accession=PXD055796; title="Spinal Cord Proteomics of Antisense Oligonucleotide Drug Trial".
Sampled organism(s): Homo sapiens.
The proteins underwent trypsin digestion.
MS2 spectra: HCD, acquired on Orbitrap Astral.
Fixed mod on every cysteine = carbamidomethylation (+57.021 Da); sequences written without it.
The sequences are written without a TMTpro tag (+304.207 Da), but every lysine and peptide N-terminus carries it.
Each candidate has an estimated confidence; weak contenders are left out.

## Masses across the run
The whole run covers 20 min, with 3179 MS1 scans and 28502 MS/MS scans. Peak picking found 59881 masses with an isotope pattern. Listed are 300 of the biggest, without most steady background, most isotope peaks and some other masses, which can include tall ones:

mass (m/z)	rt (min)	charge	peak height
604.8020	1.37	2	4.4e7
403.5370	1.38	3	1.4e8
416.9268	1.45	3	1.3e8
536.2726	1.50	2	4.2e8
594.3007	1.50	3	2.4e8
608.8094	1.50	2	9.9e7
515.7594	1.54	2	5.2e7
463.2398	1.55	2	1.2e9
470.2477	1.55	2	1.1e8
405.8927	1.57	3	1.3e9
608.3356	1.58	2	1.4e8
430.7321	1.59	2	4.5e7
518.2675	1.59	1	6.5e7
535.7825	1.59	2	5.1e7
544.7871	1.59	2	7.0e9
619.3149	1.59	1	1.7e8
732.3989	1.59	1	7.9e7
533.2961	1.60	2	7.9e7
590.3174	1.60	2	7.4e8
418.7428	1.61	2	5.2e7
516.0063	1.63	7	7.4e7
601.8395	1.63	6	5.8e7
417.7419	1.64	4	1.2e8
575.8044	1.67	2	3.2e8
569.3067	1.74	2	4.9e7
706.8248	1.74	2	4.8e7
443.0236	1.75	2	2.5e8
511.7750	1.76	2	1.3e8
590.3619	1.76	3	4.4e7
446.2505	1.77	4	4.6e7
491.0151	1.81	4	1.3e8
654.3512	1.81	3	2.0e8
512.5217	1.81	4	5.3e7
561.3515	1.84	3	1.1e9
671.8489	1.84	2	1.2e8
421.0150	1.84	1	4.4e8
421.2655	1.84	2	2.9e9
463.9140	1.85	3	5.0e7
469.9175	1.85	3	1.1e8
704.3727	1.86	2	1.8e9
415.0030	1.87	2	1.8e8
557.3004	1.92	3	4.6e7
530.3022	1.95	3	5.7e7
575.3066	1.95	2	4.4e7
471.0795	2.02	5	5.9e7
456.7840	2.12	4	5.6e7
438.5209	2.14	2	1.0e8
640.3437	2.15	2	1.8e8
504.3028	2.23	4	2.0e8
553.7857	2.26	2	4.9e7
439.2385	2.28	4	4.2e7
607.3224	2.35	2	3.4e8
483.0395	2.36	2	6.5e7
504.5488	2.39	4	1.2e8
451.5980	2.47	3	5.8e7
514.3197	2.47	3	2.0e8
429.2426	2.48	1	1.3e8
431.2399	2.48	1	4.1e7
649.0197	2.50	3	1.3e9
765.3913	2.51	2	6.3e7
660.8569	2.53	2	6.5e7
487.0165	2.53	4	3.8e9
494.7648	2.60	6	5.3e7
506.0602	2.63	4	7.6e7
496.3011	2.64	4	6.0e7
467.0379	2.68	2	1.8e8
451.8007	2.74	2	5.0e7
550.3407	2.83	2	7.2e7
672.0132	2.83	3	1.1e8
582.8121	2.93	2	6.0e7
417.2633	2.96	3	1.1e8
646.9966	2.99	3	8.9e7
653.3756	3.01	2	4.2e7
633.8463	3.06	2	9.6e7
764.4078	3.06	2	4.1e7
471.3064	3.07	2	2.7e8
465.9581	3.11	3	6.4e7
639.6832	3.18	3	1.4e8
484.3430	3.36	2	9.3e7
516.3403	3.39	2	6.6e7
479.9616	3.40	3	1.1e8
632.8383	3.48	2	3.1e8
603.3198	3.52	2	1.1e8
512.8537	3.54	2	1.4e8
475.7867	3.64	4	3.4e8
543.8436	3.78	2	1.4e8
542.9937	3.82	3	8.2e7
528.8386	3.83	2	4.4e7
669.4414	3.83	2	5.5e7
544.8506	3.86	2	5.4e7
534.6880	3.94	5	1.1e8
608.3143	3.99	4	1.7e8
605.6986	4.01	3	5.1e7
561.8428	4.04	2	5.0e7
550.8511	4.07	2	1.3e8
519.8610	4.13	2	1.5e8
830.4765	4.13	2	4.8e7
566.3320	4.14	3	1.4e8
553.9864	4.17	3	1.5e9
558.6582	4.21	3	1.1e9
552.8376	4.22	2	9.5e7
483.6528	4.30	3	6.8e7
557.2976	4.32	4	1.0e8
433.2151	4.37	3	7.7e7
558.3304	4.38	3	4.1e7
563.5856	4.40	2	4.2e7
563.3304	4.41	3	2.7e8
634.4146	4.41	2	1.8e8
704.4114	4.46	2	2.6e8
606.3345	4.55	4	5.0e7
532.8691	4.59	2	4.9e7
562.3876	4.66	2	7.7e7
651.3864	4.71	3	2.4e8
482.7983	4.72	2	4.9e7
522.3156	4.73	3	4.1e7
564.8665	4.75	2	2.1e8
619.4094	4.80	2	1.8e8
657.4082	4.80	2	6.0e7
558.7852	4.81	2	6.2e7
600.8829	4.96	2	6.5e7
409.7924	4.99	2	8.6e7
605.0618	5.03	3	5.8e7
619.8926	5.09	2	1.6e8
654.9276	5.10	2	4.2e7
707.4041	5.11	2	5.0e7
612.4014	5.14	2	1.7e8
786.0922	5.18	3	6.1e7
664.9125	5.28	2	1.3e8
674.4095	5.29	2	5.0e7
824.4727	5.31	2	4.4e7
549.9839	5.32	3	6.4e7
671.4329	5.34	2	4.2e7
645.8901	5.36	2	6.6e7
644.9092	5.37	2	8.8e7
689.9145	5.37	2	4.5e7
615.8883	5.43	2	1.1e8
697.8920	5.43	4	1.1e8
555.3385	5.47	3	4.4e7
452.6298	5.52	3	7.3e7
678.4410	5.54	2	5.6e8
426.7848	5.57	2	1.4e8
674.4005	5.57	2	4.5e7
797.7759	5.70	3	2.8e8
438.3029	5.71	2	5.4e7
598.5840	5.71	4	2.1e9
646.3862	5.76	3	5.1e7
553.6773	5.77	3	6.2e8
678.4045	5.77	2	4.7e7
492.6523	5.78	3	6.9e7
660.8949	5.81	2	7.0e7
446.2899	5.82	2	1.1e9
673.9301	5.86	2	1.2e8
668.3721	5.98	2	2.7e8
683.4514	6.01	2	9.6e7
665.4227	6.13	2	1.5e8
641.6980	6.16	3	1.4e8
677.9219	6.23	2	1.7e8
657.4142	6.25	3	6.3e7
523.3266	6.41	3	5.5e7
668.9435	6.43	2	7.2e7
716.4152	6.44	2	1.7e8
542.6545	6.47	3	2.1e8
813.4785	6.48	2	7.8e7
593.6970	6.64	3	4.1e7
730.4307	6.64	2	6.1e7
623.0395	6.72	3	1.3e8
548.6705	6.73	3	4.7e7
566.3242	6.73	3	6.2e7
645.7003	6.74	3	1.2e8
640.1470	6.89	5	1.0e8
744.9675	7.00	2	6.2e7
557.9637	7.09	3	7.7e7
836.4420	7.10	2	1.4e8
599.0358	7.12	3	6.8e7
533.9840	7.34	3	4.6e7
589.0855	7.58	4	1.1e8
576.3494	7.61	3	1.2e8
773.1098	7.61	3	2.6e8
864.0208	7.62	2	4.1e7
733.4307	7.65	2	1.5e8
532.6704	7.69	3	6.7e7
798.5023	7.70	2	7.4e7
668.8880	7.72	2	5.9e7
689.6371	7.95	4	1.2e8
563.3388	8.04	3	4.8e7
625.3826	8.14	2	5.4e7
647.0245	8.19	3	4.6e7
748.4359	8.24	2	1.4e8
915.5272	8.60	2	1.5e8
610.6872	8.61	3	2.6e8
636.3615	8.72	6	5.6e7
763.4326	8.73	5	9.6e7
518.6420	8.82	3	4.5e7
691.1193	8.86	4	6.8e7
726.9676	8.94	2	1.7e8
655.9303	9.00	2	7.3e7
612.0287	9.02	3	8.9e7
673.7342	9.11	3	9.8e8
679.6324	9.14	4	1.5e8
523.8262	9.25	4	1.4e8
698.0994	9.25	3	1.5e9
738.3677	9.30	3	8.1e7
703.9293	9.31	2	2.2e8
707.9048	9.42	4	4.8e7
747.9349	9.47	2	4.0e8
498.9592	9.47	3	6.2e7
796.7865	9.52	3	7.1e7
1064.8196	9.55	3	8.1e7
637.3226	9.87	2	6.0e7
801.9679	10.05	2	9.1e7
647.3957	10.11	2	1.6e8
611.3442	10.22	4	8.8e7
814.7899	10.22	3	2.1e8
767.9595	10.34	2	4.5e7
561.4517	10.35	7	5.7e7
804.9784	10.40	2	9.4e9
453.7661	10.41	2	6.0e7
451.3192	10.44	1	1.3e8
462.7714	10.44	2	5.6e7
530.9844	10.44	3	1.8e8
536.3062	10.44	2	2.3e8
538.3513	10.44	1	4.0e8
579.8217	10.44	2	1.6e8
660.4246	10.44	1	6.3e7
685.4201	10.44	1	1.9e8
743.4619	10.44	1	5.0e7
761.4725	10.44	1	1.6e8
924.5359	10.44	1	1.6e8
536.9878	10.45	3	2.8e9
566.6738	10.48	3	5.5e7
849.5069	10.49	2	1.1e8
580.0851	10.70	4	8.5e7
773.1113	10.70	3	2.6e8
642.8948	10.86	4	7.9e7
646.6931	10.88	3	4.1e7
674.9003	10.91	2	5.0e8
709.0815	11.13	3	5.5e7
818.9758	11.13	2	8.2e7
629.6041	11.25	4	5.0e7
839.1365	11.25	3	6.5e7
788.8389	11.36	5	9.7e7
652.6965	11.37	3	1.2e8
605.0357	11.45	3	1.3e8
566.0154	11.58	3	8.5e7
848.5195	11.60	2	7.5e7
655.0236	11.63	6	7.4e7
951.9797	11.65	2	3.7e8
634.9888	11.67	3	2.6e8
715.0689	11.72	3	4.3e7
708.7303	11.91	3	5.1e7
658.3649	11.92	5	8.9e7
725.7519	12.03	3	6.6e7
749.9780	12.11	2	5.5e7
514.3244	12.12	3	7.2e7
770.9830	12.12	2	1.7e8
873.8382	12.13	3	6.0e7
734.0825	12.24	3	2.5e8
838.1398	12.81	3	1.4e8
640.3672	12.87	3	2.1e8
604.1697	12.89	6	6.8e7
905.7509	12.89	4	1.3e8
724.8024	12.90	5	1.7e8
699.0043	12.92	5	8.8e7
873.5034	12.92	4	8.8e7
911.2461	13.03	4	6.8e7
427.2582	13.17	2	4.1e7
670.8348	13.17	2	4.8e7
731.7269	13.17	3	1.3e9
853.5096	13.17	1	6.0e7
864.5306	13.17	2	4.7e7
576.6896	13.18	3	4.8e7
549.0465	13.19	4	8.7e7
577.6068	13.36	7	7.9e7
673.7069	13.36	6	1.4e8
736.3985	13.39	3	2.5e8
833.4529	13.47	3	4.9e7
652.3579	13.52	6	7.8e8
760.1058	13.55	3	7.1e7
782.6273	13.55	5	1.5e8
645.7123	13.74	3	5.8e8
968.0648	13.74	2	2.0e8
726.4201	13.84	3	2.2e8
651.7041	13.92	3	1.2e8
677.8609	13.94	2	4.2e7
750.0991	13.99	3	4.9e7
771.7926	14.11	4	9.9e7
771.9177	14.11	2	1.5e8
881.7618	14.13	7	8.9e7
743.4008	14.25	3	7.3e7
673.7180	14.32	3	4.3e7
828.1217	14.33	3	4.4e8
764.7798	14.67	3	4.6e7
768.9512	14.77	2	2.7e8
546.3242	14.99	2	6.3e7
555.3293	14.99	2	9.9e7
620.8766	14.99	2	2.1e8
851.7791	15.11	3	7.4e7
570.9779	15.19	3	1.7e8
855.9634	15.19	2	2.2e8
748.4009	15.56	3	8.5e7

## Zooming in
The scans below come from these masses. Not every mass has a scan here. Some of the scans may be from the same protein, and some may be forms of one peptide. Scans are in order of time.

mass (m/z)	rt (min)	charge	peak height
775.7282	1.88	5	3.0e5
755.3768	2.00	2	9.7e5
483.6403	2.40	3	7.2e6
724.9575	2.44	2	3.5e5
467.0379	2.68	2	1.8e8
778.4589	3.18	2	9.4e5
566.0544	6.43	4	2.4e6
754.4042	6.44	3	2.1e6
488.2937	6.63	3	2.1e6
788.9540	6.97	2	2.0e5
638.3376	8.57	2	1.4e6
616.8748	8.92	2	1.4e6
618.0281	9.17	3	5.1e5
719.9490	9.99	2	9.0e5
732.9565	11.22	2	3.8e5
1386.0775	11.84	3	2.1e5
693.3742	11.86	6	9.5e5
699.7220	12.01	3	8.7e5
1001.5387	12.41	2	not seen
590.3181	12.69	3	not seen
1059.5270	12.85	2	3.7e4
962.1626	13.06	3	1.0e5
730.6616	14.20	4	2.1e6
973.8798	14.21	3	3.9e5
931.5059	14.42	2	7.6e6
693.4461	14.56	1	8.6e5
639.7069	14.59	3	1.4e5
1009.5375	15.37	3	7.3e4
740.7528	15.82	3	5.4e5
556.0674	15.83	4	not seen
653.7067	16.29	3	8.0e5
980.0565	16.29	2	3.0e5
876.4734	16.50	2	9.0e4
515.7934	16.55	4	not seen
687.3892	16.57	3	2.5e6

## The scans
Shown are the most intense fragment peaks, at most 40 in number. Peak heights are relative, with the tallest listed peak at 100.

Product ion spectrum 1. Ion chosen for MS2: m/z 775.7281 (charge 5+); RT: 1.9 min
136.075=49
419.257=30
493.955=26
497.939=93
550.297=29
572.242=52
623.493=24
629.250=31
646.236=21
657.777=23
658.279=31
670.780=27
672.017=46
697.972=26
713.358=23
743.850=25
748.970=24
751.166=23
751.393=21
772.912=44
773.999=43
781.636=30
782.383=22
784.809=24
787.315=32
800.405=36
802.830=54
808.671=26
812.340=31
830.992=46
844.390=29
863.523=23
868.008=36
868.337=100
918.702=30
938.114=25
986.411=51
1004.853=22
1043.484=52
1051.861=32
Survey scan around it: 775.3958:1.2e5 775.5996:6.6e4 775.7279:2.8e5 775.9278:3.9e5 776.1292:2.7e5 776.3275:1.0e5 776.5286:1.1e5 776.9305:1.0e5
Potential peptides:
1. NMYSGGENVQMN(+0.98)GDTPHDGGHGGGGHGDCEELQR (confidence 0.35)
Source protein: Electrogenic sodium bicarbonate cotransporter 1 (SLC4A4, Q9Y6R1), if the peptide is right
Marked peaks: 572.242 is y9^2; 657.777 is y12^2; 986.411 is y19^2; 748.970 is y22^3; 787.315 is y23^3; 830.992 is y24^3; 419.257 is b1; 550.297 is b2; 713.358 is b3; 800.405 is b4; 1043.484 is b7; 802.830 is y16-H2O^2; 782.383 is b4-H2O; 136.075 is Y immonium; 658.279 is y12^2 iso1

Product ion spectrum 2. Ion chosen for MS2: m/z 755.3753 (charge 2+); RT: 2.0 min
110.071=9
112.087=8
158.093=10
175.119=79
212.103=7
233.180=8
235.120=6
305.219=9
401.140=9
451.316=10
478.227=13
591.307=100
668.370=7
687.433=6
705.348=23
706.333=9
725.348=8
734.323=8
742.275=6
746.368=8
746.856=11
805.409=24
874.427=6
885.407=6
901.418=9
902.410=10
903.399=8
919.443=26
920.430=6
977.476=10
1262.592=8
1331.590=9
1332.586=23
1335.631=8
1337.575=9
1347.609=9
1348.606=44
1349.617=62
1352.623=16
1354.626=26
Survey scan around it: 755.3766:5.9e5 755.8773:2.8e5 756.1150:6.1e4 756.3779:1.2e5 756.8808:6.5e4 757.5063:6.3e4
Potential peptides:
1. NNGDVDLTSDR (confidence 0.99)
Source protein: Contactin-1 (CNTN1, Q12860)
Marked peaks: 175.119 is y1; 478.227 is y4; 591.307 is y5; 706.333 is y6; 805.409 is y7; 920.430 is y8; 705.348 is b4; 919.443 is b6; 1335.631 is b10; 158.093 is y1-NH3; 903.399 is y8-NH3; 902.410 is b6-NH3; 746.368 is p-H2O^2; 746.856 is p-NH3^2; 112.087 is R-NH3 immonium

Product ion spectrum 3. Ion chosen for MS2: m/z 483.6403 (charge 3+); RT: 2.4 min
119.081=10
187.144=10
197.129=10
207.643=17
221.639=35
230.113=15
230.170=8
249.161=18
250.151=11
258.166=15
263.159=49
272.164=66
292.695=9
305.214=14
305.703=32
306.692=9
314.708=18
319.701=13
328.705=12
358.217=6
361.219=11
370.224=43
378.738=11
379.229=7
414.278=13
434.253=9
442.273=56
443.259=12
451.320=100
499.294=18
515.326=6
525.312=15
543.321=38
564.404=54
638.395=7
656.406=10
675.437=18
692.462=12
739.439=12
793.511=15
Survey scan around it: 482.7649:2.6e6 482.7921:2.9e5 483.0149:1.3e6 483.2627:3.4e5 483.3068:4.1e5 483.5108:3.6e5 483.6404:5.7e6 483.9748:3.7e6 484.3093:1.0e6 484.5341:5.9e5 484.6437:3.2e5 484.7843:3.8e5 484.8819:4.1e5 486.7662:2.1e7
Potential peptides:
1. HTLTQIK (confidence 0.99)
Source protein: T-complex protein 1 subunit zeta (CCT6A, P40227)
Marked peaks: 451.320 is y1; 564.404 is y2; 692.462 is y3; 793.511 is y4; 442.273 is b1; 221.639 is b1^2; 543.321 is b2; 272.164 is b2^2; 656.406 is b3; 328.705 is b3^2; 379.229 is b4^2; 443.259 is b5^2; 675.437 is y3-NH3; 525.312 is b2-H2O; 263.159 is b2-H2O^2; 638.395 is b3-H2O; 319.701 is b3-H2O^2; 739.439 is b4-H2O; 370.224 is b4-H2O^2; 434.253 is b5-H2O^2; 414.278 is a1; 515.326 is a2; 230.113 is int. TQ; 305.214 is whole tag

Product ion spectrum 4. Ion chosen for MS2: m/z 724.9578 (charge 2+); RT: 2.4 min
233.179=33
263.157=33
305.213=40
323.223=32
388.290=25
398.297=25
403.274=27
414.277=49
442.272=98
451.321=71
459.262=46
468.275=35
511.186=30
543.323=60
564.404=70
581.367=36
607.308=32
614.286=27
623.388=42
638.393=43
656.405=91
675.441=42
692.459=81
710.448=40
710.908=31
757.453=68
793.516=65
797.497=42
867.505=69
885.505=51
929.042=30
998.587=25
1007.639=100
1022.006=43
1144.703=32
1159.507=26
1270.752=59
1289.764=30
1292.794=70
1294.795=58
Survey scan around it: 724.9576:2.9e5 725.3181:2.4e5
Same neutral mass as scan 3, at another charge and at about the same time. The peaks in common include scan 3's b1, b2, b3, y1, y2, y3 and y4.
Potential peptides:
1. HTLTQIK (confidence 0.99)
Source protein: T-complex protein 1 subunit zeta (CCT6A, P40227)
Marked peaks: 451.321 is y1; 564.404 is y2; 692.459 is y3; 793.516 is y4; 1007.639 is y6; 442.272 is b1; 543.323 is b2; 656.405 is b3; 757.453 is b4; 885.505 is b5; 998.587 is b6; 675.441 is y3-NH3; 638.393 is b3-H2O; 867.505 is b5-H2O; 414.277 is a1; 305.213 is whole tag

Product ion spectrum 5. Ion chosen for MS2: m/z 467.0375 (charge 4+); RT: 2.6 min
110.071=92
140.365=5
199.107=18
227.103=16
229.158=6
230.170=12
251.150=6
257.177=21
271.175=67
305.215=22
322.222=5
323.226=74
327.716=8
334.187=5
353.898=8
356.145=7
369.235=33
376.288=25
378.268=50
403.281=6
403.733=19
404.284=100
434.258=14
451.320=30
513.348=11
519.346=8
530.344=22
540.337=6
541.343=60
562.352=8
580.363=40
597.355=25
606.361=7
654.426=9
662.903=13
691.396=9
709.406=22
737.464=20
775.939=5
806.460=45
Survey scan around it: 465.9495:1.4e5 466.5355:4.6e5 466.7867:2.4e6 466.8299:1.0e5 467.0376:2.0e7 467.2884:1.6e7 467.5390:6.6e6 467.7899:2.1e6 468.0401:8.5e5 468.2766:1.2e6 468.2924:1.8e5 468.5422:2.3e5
Potential peptides: unassigned

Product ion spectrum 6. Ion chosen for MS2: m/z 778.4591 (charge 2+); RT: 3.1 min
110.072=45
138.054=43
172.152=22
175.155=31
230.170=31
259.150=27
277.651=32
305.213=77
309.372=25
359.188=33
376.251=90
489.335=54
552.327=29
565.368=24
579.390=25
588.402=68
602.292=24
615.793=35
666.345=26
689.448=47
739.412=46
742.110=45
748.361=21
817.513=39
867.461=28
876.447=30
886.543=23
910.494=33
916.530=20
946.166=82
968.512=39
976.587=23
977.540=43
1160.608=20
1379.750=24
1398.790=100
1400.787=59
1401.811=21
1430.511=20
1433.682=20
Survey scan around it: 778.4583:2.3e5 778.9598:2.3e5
Potential peptides:
1. ALVTQCQK (confidence 0.99)
Source protein: NAD(P)H-hydrate epimerase (NAXE, Q8NCW5)
Marked peaks: 739.412 is y3; 867.461 is y4; 968.512 is y5; 376.251 is b1; 489.335 is b2; 588.402 is b3; 689.448 is b4; 817.513 is b5; 977.540 is b6; 305.213 is whole tag

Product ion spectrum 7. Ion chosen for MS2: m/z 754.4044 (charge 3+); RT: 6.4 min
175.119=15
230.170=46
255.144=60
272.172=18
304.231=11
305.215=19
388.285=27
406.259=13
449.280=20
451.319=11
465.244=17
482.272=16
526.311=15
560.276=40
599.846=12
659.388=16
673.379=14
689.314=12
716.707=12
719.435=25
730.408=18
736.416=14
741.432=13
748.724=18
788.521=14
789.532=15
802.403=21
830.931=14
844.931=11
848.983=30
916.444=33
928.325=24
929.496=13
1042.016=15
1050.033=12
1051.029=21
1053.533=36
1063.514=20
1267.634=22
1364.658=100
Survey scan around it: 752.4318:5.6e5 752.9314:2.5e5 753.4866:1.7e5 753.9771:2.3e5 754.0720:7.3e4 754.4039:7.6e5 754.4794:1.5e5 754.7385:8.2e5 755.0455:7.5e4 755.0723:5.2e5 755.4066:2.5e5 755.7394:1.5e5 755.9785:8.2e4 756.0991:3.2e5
Potential peptides:
1. CKPGFFNLESSNPR (confidence 0.99)
Source protein: Laminin subunit gamma-1 (LAMC1, P11047)
Marked peaks: 175.119 is y1; 272.172 is y2; 560.276 is y5; 689.314 is y6; 802.403 is y7; 916.444 is y8; 1063.514 is y9; 1364.658 is y12; 465.244 is b1; 449.280 is b2^2; 526.311 is b4^2; 599.846 is b5^2; 673.379 is b6^2; 730.408 is b7^2; 255.144 is y2-NH3; 929.496 is b11-H2O^2; 748.724 is p-NH3^3; 305.215 is whole tag

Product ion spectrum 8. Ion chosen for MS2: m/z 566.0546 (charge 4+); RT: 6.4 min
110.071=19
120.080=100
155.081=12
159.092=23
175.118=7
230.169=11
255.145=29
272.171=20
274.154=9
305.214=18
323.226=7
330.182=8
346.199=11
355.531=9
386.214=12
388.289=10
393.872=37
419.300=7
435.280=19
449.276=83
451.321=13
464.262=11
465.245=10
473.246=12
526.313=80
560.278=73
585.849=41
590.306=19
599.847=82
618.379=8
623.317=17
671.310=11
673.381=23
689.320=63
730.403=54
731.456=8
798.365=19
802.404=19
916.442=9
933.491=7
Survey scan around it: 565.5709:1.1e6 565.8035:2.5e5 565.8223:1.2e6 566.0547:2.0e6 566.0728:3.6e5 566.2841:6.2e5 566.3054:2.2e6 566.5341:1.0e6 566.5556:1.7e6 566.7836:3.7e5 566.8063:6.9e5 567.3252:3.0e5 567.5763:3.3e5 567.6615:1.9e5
The same neutral mass as scan 7, in a different charge state and at about the same time. The peaks in common include that scan's b6^2, b7^2, y1, y2, y5, y6, y7 and y8.
Potential peptides:
1. CKPGFFNLESSNPR (confidence 0.99)
Source protein: Laminin subunit gamma-1 (LAMC1, P11047)
Marked peaks: 175.118 is y1; 272.171 is y2; 386.214 is y3; 473.246 is y4; 560.278 is y5; 689.320 is y6; 802.404 is y7; 916.442 is y8; 465.245 is b1; 449.276 is b2^2; 526.313 is b4^2; 599.847 is b5^2; 673.381 is b6^2; 730.403 is b7^2; 255.145 is y2-NH3; 671.310 is y6-H2O; 155.081 is int. PG; 120.080 is F immonium; 305.214 is whole tag

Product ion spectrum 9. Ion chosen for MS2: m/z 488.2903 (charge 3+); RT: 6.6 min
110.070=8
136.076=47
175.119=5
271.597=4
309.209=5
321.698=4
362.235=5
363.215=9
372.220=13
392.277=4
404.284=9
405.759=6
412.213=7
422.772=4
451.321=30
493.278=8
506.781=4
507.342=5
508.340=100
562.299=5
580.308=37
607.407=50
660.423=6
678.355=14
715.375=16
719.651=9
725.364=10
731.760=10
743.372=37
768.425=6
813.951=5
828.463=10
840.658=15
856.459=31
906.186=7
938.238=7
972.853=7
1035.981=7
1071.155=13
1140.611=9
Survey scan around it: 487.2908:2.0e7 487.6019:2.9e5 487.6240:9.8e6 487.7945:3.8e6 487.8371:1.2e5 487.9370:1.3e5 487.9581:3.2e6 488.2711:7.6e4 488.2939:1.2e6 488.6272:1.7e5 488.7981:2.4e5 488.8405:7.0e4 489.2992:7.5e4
Potential peptides:
1. GMSYIVGK (confidence 0.98)
Source protein: 5'-nucleotidase domain-containing protein 3 (NT5DC3, Q86UY8)
Marked peaks: 451.321 is y1; 508.340 is y2; 607.407 is y3; 362.235 is b1; 493.278 is b2; 580.308 is b3; 743.372 is b4; 856.459 is b5; 562.299 is b3-H2O; 725.364 is b4-H2O; 715.375 is a4; 828.463 is a5; 136.076 is Y immonium

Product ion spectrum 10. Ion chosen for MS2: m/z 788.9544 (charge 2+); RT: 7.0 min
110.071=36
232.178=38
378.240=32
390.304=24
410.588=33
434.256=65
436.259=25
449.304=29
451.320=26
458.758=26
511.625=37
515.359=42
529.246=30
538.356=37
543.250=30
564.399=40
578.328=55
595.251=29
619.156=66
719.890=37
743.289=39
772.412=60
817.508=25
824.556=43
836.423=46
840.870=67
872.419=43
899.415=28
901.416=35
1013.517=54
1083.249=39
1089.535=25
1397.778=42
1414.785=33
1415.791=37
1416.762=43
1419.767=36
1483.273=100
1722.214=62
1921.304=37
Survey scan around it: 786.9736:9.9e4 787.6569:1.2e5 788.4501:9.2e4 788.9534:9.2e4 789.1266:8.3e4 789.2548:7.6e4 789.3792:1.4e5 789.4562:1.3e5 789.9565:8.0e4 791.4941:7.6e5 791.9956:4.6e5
Potential peptides:
1. NCSSFLIK (confidence 0.45)
Source protein: Large ribosomal subunit protein eL28 (RPL28, P46779), if the peptide is right
Marked peaks: 451.320 is y1; 564.399 is y2; 824.556 is y4; 1013.517 is b6

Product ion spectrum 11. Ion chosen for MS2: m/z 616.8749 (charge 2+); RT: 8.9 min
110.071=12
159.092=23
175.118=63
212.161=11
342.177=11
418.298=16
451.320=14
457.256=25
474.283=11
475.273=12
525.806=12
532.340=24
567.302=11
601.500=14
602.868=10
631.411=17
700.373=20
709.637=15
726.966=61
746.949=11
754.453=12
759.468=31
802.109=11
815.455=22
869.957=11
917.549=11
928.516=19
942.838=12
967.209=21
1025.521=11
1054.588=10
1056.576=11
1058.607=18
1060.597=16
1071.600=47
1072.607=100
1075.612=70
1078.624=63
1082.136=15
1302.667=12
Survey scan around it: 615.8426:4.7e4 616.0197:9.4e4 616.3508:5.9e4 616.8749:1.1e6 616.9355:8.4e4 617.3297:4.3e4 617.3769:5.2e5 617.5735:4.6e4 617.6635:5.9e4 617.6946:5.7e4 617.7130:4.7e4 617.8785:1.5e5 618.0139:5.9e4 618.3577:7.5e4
Potential peptides:
1. LNVQWLR (confidence 0.95)
Source protein: ATP-dependent translocase ABCB1 (ABCB1, P08183) (or a close relative)
Marked peaks: 175.118 is y1; 474.283 is y3; 815.455 is y6; 418.298 is b1; 532.340 is b2; 631.411 is b3; 759.468 is b4; 457.256 is y3-NH3; 928.516 is b5-NH3; 342.177 is int. NVQ; 159.092 is W immonium

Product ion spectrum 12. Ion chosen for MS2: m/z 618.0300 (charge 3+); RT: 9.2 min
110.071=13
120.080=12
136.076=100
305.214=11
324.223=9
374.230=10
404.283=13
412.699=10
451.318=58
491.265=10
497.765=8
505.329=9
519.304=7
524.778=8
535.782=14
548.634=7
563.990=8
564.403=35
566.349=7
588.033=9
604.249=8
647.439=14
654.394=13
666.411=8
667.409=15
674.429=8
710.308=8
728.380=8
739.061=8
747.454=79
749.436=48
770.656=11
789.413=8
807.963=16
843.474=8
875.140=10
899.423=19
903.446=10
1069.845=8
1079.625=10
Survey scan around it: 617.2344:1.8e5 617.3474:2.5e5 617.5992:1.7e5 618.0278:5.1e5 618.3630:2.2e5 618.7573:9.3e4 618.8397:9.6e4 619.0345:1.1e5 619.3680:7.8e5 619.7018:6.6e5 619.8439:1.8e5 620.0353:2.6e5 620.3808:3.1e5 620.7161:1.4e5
Potential peptides:
1. VTIEYYSQLK (confidence 0.98)
Source protein: 4-trimethylaminobutyraldehyde dehydrogenase (ALDH9A1, P49189)
Marked peaks: 451.318 is y1; 564.403 is y2; 404.283 is b1; 505.329 is b2; 747.454 is b4; 136.076 is Y immonium; 305.214 is whole tag

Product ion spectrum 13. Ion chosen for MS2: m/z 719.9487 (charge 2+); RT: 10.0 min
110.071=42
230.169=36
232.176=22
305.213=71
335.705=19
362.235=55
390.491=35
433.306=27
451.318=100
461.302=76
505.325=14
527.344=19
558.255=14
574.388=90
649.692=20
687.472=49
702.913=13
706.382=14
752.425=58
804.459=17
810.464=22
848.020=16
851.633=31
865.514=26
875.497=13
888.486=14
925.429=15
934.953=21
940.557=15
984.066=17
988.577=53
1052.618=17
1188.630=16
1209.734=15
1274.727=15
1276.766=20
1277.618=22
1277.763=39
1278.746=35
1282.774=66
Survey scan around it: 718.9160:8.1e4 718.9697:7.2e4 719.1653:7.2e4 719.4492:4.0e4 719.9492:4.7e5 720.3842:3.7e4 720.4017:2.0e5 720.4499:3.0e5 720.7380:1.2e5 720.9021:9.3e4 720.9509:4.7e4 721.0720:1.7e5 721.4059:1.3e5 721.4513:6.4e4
Potential peptides:
1. GVLLWDK (confidence 0.95)
Source protein: 5'-nucleotidase domain-containing protein 3 (NT5DC3, Q86UY8)
Marked peaks: 451.318 is y1; 752.425 is y3; 865.514 is y4; 362.235 is b1; 461.302 is b2; 574.388 is b3; 687.472 is b4; 988.577 is b6; 433.306 is a2; 305.213 is whole tag

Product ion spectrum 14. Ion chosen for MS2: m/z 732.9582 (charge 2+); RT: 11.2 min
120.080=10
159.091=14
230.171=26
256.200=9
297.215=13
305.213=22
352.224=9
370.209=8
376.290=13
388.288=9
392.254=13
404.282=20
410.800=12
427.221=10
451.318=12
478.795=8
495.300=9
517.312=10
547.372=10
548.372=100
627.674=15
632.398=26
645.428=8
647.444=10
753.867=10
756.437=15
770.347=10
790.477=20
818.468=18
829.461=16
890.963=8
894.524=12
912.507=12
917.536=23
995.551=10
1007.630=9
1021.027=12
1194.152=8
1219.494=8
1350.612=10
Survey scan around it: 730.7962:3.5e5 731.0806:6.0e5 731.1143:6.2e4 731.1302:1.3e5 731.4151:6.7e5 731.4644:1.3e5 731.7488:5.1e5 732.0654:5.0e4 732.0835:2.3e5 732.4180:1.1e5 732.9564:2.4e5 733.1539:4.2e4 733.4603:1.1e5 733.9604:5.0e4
Potential peptides:
1. VLDWVPK (confidence 0.99)
Source protein: Neuron navigator 1 (NAV1, Q8NEY1)
Marked peaks: 451.318 is y1; 548.372 is y2; 647.444 is y3; 404.282 is b1; 632.398 is b3; 818.468 is b4; 917.536 is b5; 376.290 is a1; 790.477 is a4; 159.091 is W immonium; 305.213 is whole tag

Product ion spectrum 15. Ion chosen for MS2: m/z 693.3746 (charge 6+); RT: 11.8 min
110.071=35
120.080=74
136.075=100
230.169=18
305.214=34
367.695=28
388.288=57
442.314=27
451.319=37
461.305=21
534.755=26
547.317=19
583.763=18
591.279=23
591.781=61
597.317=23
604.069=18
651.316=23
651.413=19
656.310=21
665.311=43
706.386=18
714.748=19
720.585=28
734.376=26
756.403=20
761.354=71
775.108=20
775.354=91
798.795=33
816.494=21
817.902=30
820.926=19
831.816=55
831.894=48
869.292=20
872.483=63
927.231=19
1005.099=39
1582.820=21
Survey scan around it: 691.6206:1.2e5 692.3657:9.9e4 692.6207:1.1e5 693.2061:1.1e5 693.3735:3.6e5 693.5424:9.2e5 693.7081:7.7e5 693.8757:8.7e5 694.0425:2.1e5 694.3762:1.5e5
Potential peptides:
1. EYHYGNNFGYIVAFKPFDGEEWKK (confidence 0.99)
Source protein: Contactin-1 (CNTN1, Q12860)
Marked peaks: 451.319 is y1; 442.314 is y2^2; 872.483 is y9^2; 775.108 is y11^3; 798.795 is y12^3; 831.816 is y13^3; 597.317 is b2; 734.376 is b3; 367.695 is b3^2; 534.755 is b6^2; 591.781 is b7^2; 665.311 is b8^2; 775.354 is b10^2; 831.894 is b11^2; 656.310 is b8-H2O^2; 706.386 is a3; 651.413 is int. AFK; 110.071 is H immonium; 120.080 is F immonium; 136.075 is Y immonium; 305.214 is whole tag

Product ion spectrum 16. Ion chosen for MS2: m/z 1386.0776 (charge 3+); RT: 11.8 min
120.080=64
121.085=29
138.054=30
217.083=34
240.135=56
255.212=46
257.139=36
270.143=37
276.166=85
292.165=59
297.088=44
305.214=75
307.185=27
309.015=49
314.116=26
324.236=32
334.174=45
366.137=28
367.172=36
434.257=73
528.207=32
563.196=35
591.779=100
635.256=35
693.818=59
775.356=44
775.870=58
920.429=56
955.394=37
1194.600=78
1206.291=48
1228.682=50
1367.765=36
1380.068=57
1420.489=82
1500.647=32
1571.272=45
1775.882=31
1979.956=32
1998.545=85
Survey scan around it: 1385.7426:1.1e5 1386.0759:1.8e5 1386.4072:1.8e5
Potential peptides:
1. EYHYGNNFGYIVAFKPFDGEEWKK at M+1 (confidence 0.60)
Source protein: Contactin-1 (CNTN1, Q12860), if the peptide is right
Marked peaks: 434.257 is b1; 591.779 is b7^2; 693.818 is b9^2; 775.356 is b10^2; 1979.956 is b14; 1380.068 is p-NH3^3; 334.174 is int. GYI; 120.080 is F immonium; 305.214 is whole tag

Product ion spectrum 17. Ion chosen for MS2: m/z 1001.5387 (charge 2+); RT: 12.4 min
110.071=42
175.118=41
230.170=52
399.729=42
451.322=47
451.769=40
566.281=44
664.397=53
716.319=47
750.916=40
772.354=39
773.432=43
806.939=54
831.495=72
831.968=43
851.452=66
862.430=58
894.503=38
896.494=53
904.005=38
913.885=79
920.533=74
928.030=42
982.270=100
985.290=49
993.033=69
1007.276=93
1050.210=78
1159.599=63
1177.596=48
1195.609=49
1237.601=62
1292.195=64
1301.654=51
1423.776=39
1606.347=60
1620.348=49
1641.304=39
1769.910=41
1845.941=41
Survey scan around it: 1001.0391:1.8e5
Potential peptides: unidentified

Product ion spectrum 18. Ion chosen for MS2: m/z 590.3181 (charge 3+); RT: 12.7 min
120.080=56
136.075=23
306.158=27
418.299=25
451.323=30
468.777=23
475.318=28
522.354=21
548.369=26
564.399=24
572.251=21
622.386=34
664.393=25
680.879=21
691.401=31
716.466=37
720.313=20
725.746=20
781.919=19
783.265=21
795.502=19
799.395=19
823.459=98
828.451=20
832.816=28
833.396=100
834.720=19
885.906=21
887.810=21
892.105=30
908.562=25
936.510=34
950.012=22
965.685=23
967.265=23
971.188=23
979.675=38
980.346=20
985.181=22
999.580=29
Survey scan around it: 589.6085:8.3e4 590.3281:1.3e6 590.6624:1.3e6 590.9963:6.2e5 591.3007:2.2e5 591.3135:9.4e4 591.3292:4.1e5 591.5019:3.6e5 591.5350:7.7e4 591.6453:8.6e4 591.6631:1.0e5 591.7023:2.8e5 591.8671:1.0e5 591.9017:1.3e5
Potential peptides:
1. LGFSNIIMPGEMR (confidence 0.99)
Source protein: Dedicator of cytokinesis protein 4 (DOCK4, Q8N1I0)
Marked peaks: 306.158 is y2; 720.313 is y6; 833.396 is y7; 418.299 is b1; 475.318 is b2; 622.386 is b3; 823.459 is b5; 572.251 is y5-NH3; 691.401 is b4-H2O; 120.080 is F immonium

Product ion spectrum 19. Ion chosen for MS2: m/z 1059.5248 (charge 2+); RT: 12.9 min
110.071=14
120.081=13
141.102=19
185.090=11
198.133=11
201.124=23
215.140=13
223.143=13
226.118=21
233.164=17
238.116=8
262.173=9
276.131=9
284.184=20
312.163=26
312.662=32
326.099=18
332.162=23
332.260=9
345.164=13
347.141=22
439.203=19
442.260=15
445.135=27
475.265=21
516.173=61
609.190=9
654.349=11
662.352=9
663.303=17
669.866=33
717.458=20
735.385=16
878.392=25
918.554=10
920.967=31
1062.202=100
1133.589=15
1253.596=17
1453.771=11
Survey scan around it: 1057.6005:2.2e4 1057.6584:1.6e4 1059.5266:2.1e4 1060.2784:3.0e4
Potential peptides: unassigned

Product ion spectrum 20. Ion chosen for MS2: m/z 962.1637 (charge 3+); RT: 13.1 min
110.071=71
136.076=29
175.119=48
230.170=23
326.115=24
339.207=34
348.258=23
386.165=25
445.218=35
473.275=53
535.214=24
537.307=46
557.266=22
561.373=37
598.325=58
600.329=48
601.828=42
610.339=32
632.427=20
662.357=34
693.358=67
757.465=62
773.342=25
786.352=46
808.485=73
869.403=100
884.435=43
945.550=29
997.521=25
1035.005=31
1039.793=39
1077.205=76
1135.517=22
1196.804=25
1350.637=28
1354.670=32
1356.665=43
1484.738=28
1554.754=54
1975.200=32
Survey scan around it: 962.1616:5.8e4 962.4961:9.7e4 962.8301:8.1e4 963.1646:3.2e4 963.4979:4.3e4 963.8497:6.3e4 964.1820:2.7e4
Potential peptides:
1. LINYHQEQAVNCLLGNVFYER (confidence 0.90)
Source protein: Glycogen debranching enzyme (AGL, P35573)
Marked peaks: 175.119 is y1; 884.435 is y7; 997.521 is y8; 1554.754 is y13; 808.485 is b4; 945.550 is b5; 473.275 is b5^2; 537.307 is b6^2; 601.828 is b7^2; 386.165 is int. QEQ; 110.071 is H immonium; 136.076 is Y immonium

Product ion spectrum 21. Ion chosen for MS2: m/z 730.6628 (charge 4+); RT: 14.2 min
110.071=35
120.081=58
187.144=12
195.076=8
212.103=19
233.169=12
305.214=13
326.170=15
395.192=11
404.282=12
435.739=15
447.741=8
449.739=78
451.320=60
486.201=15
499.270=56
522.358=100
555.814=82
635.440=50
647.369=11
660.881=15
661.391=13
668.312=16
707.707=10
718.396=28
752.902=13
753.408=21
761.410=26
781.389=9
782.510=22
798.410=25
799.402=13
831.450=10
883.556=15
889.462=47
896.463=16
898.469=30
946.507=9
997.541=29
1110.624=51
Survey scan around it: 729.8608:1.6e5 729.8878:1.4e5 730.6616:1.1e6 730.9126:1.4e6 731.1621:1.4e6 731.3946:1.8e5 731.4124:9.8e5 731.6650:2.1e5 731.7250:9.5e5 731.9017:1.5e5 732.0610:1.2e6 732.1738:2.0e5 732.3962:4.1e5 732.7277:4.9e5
Potential peptides:
1. VGADNHVLPLDCVTLQTFLAK (confidence 0.99)
Source protein: Glycogen debranching enzyme (AGL, P35573)
Marked peaks: 451.320 is y1; 522.358 is y2; 635.440 is y3; 782.510 is y4; 883.556 is y5; 404.282 is b1; 647.369 is b4; 761.410 is b5; 898.469 is b6; 449.739 is b6^2; 997.541 is b7; 499.270 is b7^2; 1110.624 is b8; 555.814 is b8^2; 660.881 is b10^2; 718.396 is b11^2; 798.410 is b12^2; 889.462 is b14-H2O^2; 946.507 is b15-NH3^2; 326.170 is int. PLD; 486.201 is int. PLDC; 110.071 is H immonium; 120.081 is F immonium; 305.214 is whole tag

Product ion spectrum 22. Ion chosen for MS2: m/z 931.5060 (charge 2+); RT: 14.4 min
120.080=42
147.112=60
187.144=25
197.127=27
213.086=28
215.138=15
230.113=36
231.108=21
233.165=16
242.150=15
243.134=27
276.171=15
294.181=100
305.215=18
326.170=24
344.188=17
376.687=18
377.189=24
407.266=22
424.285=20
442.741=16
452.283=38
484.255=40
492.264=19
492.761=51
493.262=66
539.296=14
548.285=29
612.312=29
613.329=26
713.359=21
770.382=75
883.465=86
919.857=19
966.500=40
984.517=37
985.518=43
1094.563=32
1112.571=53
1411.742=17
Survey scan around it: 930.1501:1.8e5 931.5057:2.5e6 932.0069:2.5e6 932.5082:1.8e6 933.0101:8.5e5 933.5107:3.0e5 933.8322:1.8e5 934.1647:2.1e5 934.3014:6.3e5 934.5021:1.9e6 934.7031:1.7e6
Potential peptides: no peptide assigned

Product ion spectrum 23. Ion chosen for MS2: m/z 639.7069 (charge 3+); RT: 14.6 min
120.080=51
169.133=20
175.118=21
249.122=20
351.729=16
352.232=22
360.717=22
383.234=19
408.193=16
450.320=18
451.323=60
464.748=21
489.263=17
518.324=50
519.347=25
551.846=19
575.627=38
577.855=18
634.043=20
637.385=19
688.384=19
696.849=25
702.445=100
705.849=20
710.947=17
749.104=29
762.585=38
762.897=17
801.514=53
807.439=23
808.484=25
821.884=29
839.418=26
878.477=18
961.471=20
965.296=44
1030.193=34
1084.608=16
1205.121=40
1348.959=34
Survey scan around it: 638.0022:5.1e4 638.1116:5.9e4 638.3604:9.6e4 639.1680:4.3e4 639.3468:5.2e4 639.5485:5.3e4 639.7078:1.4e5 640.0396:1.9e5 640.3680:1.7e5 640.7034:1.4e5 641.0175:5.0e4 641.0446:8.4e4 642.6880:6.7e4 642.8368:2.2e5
Potential peptides:
1. NVIAVLEEFM(+15.99)K (confidence 0.90)
Source protein: Protein Njmu-R1 (C17orf75, Q9HAS0)
Marked peaks: 451.323 is y1; 518.324 is b2; 702.445 is b4; 801.514 is b5; 120.080 is F immonium

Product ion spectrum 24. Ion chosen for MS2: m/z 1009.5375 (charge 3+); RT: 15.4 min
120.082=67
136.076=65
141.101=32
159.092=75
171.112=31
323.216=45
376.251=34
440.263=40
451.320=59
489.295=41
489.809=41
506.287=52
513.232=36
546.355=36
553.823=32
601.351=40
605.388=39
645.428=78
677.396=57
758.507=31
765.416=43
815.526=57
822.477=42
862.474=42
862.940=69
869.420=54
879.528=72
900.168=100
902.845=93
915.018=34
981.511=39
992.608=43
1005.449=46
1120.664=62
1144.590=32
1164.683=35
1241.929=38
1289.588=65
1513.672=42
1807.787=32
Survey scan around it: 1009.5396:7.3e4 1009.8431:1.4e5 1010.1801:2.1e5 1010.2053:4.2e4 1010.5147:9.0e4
Potential peptides:
1. GALVLGYEGWLAGYQMNFETAK (confidence 0.90)
Source protein: Non-selective voltage-gated ion channel VDAC1 (VDAC1, P21796)
Marked peaks: 451.320 is y1; 1144.590 is y7; 546.355 is b3; 645.428 is b4; 758.507 is b5; 815.526 is b6; 605.388 is y3-H2O; 120.082 is F immonium; 136.076 is Y immonium; 159.092 is W immonium

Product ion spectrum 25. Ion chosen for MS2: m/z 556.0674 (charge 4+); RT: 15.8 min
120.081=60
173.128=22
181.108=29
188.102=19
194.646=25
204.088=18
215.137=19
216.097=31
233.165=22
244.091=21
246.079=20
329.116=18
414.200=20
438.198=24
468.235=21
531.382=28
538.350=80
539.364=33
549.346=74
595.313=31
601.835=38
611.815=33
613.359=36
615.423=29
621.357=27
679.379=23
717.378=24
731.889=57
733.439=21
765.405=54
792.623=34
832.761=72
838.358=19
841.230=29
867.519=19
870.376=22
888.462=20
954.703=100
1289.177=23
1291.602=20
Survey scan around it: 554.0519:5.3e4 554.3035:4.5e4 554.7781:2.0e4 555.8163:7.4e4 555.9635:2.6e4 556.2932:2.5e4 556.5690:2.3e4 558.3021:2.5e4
Potential peptides:
1. MLESITNELSLFSK at M+1 (confidence 0.40)
Source protein: Enhancer of mRNA-decapping protein 3 (EDC3, Q96F86), if the peptide is right
Marked peaks: 538.350 is y2; 621.357 is y8^2; 549.346 is b2; 765.405 is b4; 867.519 is y5-H2O; 120.081 is F immonium

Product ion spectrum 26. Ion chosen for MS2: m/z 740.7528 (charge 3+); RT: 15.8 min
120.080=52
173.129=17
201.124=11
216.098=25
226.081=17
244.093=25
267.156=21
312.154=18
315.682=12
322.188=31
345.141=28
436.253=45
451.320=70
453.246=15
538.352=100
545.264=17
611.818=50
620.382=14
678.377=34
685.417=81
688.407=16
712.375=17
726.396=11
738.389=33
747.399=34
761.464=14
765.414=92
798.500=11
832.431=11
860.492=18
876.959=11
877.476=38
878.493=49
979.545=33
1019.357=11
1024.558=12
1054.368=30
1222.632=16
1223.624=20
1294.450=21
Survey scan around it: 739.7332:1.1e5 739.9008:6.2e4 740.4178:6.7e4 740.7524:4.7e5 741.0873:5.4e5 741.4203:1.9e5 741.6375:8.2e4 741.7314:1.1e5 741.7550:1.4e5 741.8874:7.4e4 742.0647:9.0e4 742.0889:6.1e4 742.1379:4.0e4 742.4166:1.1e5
Potential peptides:
1. MLESITNELSLFSK (confidence 0.99)
Source protein: Enhancer of mRNA-decapping protein 3 (EDC3, Q96F86)
Marked peaks: 451.320 is y1; 538.352 is y2; 685.417 is y3; 798.500 is y4; 436.253 is b1; 678.377 is b3; 765.414 is b4; 878.493 is b5; 979.545 is b6; 1222.632 is b8; 747.399 is b4-H2O; 860.492 is b5-H2O; 173.129 is int. SI-CO; 201.124 is int. SI; 216.098 is int. TN; 226.081 is int. NE-H2O; 244.093 is int. NE; 345.141 is int. TNE; 120.080 is F immonium

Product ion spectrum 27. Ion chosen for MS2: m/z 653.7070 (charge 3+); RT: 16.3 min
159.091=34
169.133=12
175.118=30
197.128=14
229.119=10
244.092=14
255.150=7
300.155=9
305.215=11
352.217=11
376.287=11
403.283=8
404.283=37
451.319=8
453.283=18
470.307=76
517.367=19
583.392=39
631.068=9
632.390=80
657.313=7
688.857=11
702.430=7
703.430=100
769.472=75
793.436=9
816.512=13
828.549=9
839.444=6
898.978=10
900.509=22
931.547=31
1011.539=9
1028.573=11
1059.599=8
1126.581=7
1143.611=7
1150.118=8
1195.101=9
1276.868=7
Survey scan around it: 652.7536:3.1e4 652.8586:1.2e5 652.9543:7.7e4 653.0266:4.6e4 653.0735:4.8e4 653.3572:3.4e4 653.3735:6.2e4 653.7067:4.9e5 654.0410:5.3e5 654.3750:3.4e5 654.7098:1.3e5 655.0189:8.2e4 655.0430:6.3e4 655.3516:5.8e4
Potential peptides:
1. VLDAIDQMWLPVVR (confidence 0.99)
Source protein: Phosphoglycerate mutase 1 (PGAM1, P18669) (or a close relative)
Marked peaks: 175.118 is y1; 470.307 is y4; 583.392 is y5; 769.472 is y6; 900.509 is y7; 1028.573 is y8; 404.283 is b1; 517.367 is b2; 632.390 is b3; 703.430 is b4; 816.512 is b5; 931.547 is b6; 1059.599 is b7; 453.283 is y4-NH3; 1011.539 is y8-NH3; 1126.581 is y9-NH3; 376.287 is a1; 169.133 is int. PV-CO; 197.128 is int. PV; 229.119 is int. LD; 244.092 is int. DQ; 300.155 is int. LDA; 159.091 is W immonium; 305.215 is whole tag

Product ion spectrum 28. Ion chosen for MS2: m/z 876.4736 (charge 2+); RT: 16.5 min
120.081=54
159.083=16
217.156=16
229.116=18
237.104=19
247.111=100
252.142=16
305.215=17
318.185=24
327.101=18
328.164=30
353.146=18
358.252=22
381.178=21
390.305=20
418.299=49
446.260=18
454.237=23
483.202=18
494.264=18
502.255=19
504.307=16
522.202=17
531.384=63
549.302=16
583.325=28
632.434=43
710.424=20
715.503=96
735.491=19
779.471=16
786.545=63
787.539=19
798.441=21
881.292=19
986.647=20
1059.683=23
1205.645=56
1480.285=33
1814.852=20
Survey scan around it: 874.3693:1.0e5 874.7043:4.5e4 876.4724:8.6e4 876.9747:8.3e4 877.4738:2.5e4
Potential peptides:
1. ILALAPTFEMNPM (confidence 0.70)
Source protein: Contactin-1 (CNTN1, Q12860), if the peptide is right
Marked peaks: 247.111 is y2; 418.299 is b1; 531.384 is b2; 715.503 is b4; 786.545 is b5; 390.305 is a1; 522.202 is int. FEMN; 120.081 is F immonium; 305.215 is whole tag

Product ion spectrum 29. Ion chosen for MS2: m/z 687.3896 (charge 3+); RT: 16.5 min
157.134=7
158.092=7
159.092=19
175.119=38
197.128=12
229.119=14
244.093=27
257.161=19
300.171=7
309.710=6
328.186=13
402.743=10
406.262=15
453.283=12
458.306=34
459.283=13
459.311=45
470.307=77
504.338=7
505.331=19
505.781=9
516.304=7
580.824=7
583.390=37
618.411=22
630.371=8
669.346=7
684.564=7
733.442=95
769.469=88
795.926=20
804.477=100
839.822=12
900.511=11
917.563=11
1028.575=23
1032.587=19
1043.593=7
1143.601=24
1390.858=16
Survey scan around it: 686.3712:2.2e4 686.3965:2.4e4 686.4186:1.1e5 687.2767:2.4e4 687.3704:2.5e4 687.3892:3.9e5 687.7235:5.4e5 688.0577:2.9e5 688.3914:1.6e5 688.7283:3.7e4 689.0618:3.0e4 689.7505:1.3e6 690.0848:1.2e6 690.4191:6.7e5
Relative to scan 27, this peptide measures about 101.05 Da heavier. The peaks in common include that scan's y1, y4, y5, y6, y7 and y8. Moved by the same mass: that scan's b1 to 505.331 (b2 here), b2 to 618.411 (b3 here), b3 to 733.442 (b4 here), b4 to 804.477 (b5 here), b5 to 917.563 (b6 here).
Potential peptides:
1. TVLDAIDQMWLPVVR (confidence 0.99)
Source protein: Phosphoglycerate mutase 1 (PGAM1, P18669) (or a close relative)
Marked peaks: 175.119 is y1; 470.307 is y4; 583.390 is y5; 769.469 is y6; 900.511 is y7; 1028.575 is y8; 1143.601 is y9; 406.262 is b1; 505.331 is b2; 618.411 is b3; 733.442 is b4; 804.477 is b5; 917.563 is b6; 1032.587 is b7; 158.092 is y1-NH3; 257.161 is y2-NH3; 453.283 is y4-NH3; 197.128 is int. PV; 229.119 is int. LD; 244.093 is int. DQ; 300.171 is int. WL; 328.186 is int. VLD; 159.092 is W immonium

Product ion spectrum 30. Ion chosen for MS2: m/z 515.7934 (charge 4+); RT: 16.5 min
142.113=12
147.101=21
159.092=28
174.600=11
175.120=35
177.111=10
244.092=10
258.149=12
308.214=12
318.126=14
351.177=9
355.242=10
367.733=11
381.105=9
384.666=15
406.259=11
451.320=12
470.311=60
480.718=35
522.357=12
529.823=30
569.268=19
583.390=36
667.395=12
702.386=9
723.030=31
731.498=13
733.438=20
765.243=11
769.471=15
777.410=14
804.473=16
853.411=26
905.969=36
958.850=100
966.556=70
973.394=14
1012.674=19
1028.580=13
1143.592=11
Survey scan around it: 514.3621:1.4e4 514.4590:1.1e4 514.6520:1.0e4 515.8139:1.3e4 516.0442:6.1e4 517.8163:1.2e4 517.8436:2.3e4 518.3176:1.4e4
Same neutral mass as scan 29, in a different charge state and at about the same time. The peaks in common include scan 29's b1, b4, b5, y1, y4, y5, y6 and y9.
Potential peptides:
1. TVLDAIDQMWLPVVR (confidence 0.99)
Source protein: Phosphoglycerate mutase 1 (PGAM1, P18669) (or a close relative)
Marked peaks: 175.120 is y1; 470.311 is y4; 583.390 is y5; 769.471 is y6; 1143.592 is y9; 406.259 is b1; 733.438 is b4; 804.473 is b5; 355.242 is y3-H2O; 159.092 is W immonium

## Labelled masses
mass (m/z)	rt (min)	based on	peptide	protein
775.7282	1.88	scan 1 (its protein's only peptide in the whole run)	NMYSGGENVQMN(+0.98)GDTPHDGGHGGGGHGDCEELQR (only a guess)	SLC4A4, if the peptide is right (rests on one peptide)
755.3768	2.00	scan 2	NNGDVDLTSDR	CNTN1
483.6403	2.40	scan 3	HTLTQIK	CCT6A
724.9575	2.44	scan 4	HTLTQIK	CCT6A
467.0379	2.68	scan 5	unassigned	-
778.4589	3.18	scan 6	ALVTQCQK	NAXE
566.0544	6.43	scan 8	CKPGFFNLESSNPR	LAMC1
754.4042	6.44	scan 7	CKPGFFNLESSNPR	LAMC1
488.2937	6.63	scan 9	GMSYIVGK	NT5DC3
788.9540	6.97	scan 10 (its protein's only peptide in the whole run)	NCSSFLIK (only a guess)	RPL28, if the peptide is right (rests on one peptide)
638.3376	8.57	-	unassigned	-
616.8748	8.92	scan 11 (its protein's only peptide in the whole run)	LNVQWLR	ABCB1 (or a close relative) (rests on one peptide)
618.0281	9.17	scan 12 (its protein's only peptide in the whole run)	VTIEYYSQLK	ALDH9A1 (rests on one peptide)
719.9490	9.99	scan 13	GVLLWDK	NT5DC3
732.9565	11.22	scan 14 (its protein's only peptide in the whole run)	VLDWVPK	NAV1 (rests on one peptide)
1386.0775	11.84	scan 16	EYHYGNNFGYIVAFKPFDGEEWKK at M+1 (uncertain)	CNTN1, if the peptide is right
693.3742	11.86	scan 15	EYHYGNNFGYIVAFKPFDGEEWKK	CNTN1
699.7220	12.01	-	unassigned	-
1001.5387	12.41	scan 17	unassigned	-
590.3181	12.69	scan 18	LGFSNIIMPGEMR	DOCK4
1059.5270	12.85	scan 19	unassigned	-
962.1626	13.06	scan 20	LINYHQEQAVNCLLGNVFYER	AGL
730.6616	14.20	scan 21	VGADNHVLPLDCVTLQTFLAK	AGL
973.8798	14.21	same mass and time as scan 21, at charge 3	VGADNHVLPLDCVTLQTFLAK	AGL
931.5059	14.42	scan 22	unassigned	-
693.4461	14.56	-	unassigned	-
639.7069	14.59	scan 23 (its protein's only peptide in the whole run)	NVIAVLEEFM(+15.99)K	C17orf75 (rests on one peptide)
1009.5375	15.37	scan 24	GALVLGYEGWLAGYQMNFETAK	VDAC1
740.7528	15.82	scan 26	MLESITNELSLFSK	EDC3
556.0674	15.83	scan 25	MLESITNELSLFSK at M+1 (only a guess)	EDC3, if the peptide is right
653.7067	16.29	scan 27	VLDAIDQMWLPVVR	PGAM1 (or a close relative)
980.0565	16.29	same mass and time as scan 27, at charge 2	VLDAIDQMWLPVVR	PGAM1 (or a close relative)
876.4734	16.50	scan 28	ILALAPTFEMNPM (uncertain)	CNTN1, if the peptide is right
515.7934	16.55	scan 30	TVLDAIDQMWLPVVR	PGAM1 (or a close relative)
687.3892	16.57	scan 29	TVLDAIDQMWLPVVR	PGAM1 (or a close relative)

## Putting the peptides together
- Scans 2 and 15: 2 peptides of Contactin-1 (CNTN1, Q12860). These scans cover residues 80-90 and 733-756 of its 1018 residues. Scans 16 and 28 may belong here too.
- Scans 9 and 13: 2 peptides of 5'-nucleotidase domain-containing protein 3 (NT5DC3, Q86UY8). These scans cover residues 309-316 and 349-355 of its 548 residues.
- Scans 20 and 21: 2 peptides of Glycogen debranching enzyme (AGL, P35573). These scans cover residues 115-135 and 388-408 of its 1532 residues.
- Scans 27, 29 and 30: 2 peptides of Phosphoglycerate mutase 1 (PGAM1, P18669). These scans cover residues 69-83 of its 254 residues. Each could also come from a close relative.